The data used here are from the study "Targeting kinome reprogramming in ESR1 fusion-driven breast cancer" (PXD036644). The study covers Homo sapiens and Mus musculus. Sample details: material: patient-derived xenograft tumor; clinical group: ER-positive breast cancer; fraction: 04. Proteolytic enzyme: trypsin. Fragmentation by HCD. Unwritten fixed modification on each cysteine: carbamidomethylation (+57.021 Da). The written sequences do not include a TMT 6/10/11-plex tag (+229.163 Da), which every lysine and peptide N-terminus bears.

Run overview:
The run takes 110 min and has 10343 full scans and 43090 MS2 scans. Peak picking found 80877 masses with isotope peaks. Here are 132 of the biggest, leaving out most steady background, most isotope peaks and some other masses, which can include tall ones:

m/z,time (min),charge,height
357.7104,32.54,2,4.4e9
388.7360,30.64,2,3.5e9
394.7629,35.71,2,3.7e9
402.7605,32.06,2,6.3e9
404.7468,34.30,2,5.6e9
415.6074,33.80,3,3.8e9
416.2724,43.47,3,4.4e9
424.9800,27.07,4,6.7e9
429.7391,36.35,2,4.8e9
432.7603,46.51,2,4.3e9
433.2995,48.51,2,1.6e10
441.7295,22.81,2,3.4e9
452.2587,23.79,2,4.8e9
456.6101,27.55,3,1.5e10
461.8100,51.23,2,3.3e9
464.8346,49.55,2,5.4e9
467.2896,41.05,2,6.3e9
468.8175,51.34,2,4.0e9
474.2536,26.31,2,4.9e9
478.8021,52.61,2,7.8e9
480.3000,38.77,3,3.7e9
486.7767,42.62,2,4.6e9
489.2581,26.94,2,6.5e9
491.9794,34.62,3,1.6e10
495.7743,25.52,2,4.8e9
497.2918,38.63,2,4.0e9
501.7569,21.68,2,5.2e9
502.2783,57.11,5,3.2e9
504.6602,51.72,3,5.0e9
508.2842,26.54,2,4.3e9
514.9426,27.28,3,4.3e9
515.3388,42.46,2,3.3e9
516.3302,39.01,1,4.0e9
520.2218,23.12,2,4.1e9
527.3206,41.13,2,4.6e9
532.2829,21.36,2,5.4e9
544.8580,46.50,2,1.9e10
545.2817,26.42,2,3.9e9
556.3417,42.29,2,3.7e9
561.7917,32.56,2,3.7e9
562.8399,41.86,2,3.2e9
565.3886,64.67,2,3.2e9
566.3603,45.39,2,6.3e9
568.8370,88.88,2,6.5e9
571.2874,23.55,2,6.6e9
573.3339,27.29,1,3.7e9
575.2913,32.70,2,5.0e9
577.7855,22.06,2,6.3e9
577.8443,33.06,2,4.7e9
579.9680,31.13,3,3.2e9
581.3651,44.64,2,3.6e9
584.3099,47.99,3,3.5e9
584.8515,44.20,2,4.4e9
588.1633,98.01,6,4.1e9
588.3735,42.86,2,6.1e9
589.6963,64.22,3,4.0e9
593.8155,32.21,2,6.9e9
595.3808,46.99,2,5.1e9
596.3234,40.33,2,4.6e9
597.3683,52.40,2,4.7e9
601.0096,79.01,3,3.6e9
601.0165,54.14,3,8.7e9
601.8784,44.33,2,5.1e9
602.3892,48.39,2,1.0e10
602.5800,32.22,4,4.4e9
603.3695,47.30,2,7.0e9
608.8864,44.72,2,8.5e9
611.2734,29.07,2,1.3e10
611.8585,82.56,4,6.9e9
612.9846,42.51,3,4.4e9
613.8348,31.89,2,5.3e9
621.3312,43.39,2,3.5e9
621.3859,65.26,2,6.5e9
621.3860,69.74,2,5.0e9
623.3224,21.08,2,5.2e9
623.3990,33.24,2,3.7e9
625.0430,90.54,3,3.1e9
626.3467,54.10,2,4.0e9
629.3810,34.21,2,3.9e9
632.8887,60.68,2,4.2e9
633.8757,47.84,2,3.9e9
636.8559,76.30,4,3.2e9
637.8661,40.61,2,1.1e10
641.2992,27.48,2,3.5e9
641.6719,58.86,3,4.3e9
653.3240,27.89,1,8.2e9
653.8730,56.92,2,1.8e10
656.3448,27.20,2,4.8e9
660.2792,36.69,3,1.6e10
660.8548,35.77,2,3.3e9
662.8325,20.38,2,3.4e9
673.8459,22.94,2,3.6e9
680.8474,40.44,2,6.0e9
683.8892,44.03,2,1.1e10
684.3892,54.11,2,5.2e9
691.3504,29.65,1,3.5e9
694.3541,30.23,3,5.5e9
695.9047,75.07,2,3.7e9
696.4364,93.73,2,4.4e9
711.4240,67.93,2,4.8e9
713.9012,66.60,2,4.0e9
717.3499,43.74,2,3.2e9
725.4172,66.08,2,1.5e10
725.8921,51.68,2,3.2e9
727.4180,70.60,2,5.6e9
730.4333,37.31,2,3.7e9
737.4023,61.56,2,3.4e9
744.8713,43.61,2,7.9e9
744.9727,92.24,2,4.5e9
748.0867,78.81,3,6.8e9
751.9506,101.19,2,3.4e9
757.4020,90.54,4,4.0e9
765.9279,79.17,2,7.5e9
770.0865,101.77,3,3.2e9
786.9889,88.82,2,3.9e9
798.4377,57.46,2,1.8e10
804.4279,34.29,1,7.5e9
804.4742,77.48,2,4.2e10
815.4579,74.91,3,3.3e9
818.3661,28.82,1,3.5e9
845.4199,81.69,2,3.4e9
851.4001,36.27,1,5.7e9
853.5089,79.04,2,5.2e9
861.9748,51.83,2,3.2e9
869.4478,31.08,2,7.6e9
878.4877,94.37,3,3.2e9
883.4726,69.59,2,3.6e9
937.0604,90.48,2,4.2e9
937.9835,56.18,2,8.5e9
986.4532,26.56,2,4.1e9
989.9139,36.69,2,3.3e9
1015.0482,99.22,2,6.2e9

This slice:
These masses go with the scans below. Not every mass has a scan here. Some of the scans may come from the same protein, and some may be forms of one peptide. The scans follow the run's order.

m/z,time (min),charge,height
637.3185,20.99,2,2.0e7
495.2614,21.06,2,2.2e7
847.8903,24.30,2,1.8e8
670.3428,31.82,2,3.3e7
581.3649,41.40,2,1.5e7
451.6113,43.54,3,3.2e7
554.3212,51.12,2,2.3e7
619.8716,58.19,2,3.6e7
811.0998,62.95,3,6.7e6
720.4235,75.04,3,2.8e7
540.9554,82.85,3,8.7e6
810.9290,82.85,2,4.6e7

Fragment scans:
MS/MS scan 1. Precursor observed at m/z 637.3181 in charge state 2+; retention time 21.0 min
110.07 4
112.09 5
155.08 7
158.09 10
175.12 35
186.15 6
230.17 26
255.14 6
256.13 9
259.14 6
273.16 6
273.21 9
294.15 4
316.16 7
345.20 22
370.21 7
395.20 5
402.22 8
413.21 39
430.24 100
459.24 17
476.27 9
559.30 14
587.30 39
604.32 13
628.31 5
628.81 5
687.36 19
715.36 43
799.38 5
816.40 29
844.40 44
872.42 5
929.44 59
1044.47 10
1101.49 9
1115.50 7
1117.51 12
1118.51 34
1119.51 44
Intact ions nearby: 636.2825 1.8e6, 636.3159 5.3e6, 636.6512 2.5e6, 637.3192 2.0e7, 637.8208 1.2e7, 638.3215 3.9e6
Marked peaks:
112.09 imm(R-NH3)
155.08 internal-PG
158.09 y1-NH3+
175.12 y1+
230.17 intact tag
256.13 internal-PGT
259.14 y2-NH3+
316.16 y3-NH3+
345.20 b1+
402.22 b2+
413.21 y4-NH3+
430.24 y4+
459.24 b3+
559.30 a4+
587.30 b4+
628.31 parent-H2O++
628.81 parent-NH3++
687.36 a5+
715.36 b5+
816.40 a6+
844.40 b6+
872.42 y8+
929.44 y9+
Peptide call: DGGQQEPGTR
Chance of being right: 99%
Source protein: VPS10 domain-containing receptor SorCS1 (SORCS1, Q8WY21, Homo sapiens)

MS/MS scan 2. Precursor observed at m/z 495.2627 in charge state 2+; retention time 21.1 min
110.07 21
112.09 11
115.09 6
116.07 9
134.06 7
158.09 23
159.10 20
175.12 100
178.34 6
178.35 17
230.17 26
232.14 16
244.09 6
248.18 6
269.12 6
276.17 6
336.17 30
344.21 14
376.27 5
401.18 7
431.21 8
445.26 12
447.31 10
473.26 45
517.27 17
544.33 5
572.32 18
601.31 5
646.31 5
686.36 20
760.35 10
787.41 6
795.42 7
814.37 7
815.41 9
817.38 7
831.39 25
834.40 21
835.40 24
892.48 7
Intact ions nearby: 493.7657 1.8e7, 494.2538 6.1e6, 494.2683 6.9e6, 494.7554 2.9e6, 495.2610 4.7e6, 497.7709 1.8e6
Marked peaks: none
Peptide call: no peptide assigned

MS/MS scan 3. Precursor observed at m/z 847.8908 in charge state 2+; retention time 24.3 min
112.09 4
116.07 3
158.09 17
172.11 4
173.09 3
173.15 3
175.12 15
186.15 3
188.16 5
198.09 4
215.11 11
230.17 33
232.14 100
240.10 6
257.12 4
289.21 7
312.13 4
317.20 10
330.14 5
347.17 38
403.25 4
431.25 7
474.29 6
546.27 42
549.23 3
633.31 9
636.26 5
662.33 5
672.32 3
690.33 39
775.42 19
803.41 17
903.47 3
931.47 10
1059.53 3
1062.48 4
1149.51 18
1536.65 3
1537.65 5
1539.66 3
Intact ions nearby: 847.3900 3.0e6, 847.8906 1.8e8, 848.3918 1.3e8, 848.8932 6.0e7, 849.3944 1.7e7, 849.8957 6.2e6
Marked peaks:
112.09 imm(R-NH3)
158.09 y1-NH3+
175.12 y1+
215.11 y2-NH3+
230.17 intact tag
232.14 y2+
257.12 internal-QQ
289.21 a1+
317.20 b1+
330.14 y3-NH3+
347.17 y3+
403.25 a2+
431.25 b2+
546.27 b3+
549.23 y5+
633.31 b4+
636.26 y6+
662.33 a5+
672.32 b5-H2O+
690.33 b5+
775.42 a6+
803.41 b6+
903.47 a7+
931.47 b7+
1059.53 b8+
1062.48 y10+
1149.51 y11+
Peptide call: SNDSGIQQSSDDGR
Chance of being right: 99%
Source protein: Arf-GAP with coiled-coil, ANK repeat and PH domain-containing protein 2 (ACAP2, Q15057, Homo sapiens)

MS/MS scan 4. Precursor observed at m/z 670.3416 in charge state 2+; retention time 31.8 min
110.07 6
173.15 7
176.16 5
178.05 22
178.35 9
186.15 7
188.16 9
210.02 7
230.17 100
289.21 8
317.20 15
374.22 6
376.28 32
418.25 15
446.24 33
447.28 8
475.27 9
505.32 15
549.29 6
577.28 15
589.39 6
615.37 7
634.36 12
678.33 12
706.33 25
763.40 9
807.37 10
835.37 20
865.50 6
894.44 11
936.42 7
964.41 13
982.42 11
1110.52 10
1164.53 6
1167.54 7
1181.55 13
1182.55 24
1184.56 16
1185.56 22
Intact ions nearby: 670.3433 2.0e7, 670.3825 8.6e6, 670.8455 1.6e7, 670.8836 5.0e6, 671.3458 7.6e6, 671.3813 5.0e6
Marked peaks:
230.17 intact tag
289.21 a1+
317.20 b1+
376.28 y1+
418.25 a2+
446.24 b2+
505.32 y2+
549.29 a3+
577.28 b3+
634.36 y3+
678.33 a4+
706.33 b4+
763.40 y4+
807.37 a5+
835.37 b5+
894.44 y5+
936.42 a6+
964.41 b6+
Peptide call: SEMEEEK
Chance of being right: 99%
Source protein: Zinc finger MYND domain-containing protein 11 (ZMYND11, Q15326, Homo sapiens) (or a close relative)

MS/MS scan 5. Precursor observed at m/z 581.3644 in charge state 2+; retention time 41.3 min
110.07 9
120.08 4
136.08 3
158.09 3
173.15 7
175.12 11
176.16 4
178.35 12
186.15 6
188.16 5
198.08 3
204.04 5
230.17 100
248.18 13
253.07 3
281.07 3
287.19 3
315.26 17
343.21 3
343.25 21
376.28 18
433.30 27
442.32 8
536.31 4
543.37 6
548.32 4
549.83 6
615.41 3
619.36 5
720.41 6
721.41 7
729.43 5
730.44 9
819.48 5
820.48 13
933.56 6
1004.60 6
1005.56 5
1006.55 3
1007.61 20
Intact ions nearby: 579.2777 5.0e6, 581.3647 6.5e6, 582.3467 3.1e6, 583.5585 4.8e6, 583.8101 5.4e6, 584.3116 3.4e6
Marked peaks:
230.17 intact tag
315.26 a1+
343.25 b1+
376.28 y1+
433.30 y2+
442.32 b2+
543.37 b3+
548.32 y3+
619.36 y4+
720.41 y5+
729.43 b5+
819.48 y6+
Peptide call: IVTADGK
Chance of being right: 99%
Source protein: VPS10 domain-containing receptor SorCS1 (SORCS1, Q8WY21, Homo sapiens)

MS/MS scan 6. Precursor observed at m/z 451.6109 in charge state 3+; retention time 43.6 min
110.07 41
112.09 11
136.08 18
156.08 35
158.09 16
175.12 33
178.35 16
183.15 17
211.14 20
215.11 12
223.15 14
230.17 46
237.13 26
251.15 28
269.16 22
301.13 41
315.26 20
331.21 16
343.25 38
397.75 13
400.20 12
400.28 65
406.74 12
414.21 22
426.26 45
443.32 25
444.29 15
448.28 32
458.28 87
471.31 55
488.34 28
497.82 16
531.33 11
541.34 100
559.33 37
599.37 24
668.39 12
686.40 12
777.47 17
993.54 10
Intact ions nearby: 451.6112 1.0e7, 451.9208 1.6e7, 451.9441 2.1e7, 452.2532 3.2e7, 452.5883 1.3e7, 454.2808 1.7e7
Marked peaks:
112.09 imm(R-NH3)
158.09 y1-NH3+
175.12 y1+
183.15 internal-PL-CO
211.14 internal-PL
215.11 y2-NH3+
230.17 intact tag
315.26 a1+
331.21 y3+
343.25 b1+
397.75 y7++
406.74 b5++
444.29 y4+
448.28 y8++
458.28 b2+
531.33 a3+
541.34 y5+
559.33 b3+
777.47 y7-NH3+
993.54 y9-NH3+
Peptide call: IDTPRPLVGR
Chance of being right: 99%
Source protein: Serine/threonine-protein kinase mTOR (MTOR, P42345, Homo sapiens)

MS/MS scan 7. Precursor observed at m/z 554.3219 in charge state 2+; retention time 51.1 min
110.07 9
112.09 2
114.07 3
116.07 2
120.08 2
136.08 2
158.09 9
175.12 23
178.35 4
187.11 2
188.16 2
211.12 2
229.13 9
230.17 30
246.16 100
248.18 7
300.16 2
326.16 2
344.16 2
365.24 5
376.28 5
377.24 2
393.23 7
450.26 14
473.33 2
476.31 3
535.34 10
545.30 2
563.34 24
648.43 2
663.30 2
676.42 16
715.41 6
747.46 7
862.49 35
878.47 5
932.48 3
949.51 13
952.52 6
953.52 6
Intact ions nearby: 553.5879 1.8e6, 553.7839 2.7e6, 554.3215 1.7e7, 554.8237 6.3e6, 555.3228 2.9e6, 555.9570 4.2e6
Marked peaks:
112.09 imm(R-NH3)
136.08 imm(Y)
158.09 y1-NH3+
175.12 y1+
229.13 y2-NH3+
230.17 intact tag
246.16 y2+
300.16 internal-LAD
344.16 y3-NH3+
365.24 a1+
393.23 b1+
450.26 b2+
535.34 a3+
545.30 y5+
563.34 b3+
648.43 a4+
676.42 b4+
715.41 y7+
747.46 b5+
862.49 b6+
Peptide call: YGILADAR
Chance of being right: 99%
Source protein: Fermitin family homolog 3 (FERMT3, Q86UX7, Homo sapiens)

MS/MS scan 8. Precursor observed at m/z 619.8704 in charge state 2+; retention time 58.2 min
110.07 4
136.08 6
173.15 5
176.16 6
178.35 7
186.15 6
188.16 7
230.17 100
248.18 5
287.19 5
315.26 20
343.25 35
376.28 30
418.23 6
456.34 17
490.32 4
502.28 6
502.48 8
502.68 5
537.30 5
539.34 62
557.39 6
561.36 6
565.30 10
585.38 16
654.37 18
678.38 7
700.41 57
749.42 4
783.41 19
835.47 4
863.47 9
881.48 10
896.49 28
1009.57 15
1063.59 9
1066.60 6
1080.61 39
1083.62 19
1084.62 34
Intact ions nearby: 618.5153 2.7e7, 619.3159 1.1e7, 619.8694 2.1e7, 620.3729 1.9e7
Marked peaks:
230.17 intact tag
287.19 b1+
376.28 y1+
418.23 b2+
490.32 y2+
537.30 a3+
561.36 y3+
565.30 b3+
678.38 b4+
749.42 b5+
863.47 b6+
Peptide call: GMFLANK
Chance of being right: 90%
Source protein: VPS10 domain-containing receptor SorCS1 (SORCS1, Q8WY21, Homo sapiens)

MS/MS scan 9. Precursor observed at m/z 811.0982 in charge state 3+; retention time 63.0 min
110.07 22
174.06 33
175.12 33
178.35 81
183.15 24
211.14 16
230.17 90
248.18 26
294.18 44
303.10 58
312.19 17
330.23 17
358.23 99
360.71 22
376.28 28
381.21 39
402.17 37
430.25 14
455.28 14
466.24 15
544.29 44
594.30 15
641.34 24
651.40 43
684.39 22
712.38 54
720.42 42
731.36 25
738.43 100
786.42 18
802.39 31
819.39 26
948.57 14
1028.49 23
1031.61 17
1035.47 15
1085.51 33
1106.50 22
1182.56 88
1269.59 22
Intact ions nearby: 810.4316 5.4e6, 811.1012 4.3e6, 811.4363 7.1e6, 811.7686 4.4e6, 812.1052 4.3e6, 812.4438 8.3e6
Marked peaks:
110.07 imm(H)
175.12 y1+
183.15 internal-PL-CO
211.14 internal-PL
230.17 intact tag
294.18 internal-PPV
312.19 internal-PLT
330.23 a1+
358.23 b1+
381.21 internal-PPVS
455.28 b2+
466.24 y4+
594.30 y5+
651.40 b4+
720.42 b5-H2O+
731.36 y6+
738.43 b5+
802.39 y7+
948.57 b7+
1028.49 y9+
1031.61 b8-H2O+
1085.51 y10+
1182.56 y11+
1269.59 y12+
Peptide call: QPPVSPLTLSPGPEAHQGFSR
Chance of being right: 99%
Source protein: CREB-regulated transcription coactivator 3 (CRTC3, Q6UUV7, Homo sapiens)

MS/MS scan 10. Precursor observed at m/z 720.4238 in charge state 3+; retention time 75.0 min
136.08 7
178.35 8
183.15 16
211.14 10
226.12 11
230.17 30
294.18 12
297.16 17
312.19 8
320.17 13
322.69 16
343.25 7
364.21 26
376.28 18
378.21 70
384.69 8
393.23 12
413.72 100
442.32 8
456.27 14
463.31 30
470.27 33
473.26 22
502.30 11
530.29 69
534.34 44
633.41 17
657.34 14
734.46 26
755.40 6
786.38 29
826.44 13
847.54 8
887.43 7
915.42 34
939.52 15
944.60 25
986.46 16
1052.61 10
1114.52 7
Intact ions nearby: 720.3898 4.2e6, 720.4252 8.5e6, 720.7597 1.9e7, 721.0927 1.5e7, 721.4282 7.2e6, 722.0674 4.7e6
Marked peaks:
136.08 imm(Y)
183.15 internal-PL-CO
211.14 internal-PL
226.12 internal-PQ
230.17 intact tag
294.18 internal-PLT-H2O
297.16 internal-PQA
312.19 internal-PLT
376.28 y1+
378.21 b4++
393.23 b1+
413.72 b5++
463.31 y2+
470.27 b6++
502.30 a2+
530.29 b2+
534.34 y3+
633.41 y4+
734.46 y5+
755.40 b4+
826.44 b5+
847.54 y6+
939.52 b6+
944.60 y7+
1052.61 b7+
Peptide call: YHPQALIYPLTVASK
Chance of being right: 99%
Source protein: Serine/threonine-protein kinase mTOR (MTOR, P42345, Homo sapiens)

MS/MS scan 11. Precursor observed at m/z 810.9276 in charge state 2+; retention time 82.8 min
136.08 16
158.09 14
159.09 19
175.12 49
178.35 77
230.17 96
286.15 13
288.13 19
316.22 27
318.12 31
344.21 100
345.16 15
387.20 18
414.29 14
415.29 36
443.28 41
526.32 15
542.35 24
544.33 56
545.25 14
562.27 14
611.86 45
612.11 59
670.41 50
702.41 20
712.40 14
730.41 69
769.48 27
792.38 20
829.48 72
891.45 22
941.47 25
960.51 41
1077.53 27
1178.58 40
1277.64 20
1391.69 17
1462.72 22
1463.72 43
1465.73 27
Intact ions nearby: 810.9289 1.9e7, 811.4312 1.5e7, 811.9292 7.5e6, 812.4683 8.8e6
Marked peaks:
158.09 y1-NH3+
159.09 imm(W)
175.12 y1+
230.17 intact tag
286.15 internal-WV
288.13 internal-TW
316.22 a1+
318.12 y2-NH3+
344.21 b1+
345.16 internal-MVN
387.20 internal-VTW
415.29 a2+
443.28 b2+
526.32 b3-H2O+
544.33 b3+
545.25 y4-NH3+
562.27 y4+
702.41 a4+
712.40 b4-H2O+
730.41 b4+
792.38 y6+
829.48 b5+
891.45 y7+
960.51 b6+
1077.53 y8+
1178.58 y9+
1277.64 y10+
Peptide call: NVTWVMVNLCR
Chance of being right: 99%
Source protein: Importin subunit alpha-3 (KPNA4, O00629, Homo sapiens)
Likely interfering peptide: ALQQVIQDYTTPPNEELSR, 3+, precursor 811.09. Ions: b2+ 414.29, b3+ 542.35, b4+ 670.41, b5+ 769.48, y8+ 941.47

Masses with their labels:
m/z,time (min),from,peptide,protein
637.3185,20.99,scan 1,DGGQQEPGTR,SORCS1
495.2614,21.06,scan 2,not assigned,-
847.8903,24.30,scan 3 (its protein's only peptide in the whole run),SNDSGIQQSSDDGR,ACAP2 (rests on one peptide)
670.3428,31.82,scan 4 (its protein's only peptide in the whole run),SEMEEEK,ZMYND11 (or a close relative) (rests on one peptide)
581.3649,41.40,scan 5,IVTADGK,SORCS1
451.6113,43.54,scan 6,IDTPRPLVGR,MTOR
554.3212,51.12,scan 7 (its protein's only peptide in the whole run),YGILADAR,FERMT3 (rests on one peptide)
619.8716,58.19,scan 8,GMFLANK,SORCS1
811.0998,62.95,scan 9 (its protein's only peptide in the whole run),QPPVSPLTLSPGPEAHQGFSR,CRTC3 (rests on one peptide)
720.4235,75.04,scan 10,YHPQALIYPLTVASK,MTOR
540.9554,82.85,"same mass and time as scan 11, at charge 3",NVTWVMVNLCR,KPNA4
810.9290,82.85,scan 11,NVTWVMVNLCR,KPNA4

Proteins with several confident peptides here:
- Scans 1, 5 and 8: 3 peptides of VPS10 domain-containing receptor SorCS1 (SORCS1, Q8WY21, Homo sapiens). These scans cover residues 134-143, 477-483 and 802-808 of its 1168 residues.
- Scans 6 and 10: 2 peptides of Serine/threonine-protein kinase mTOR (MTOR, P42345, Homo sapiens). These scans cover residues 1946-1955 and 1967-1981 of its 2549 residues.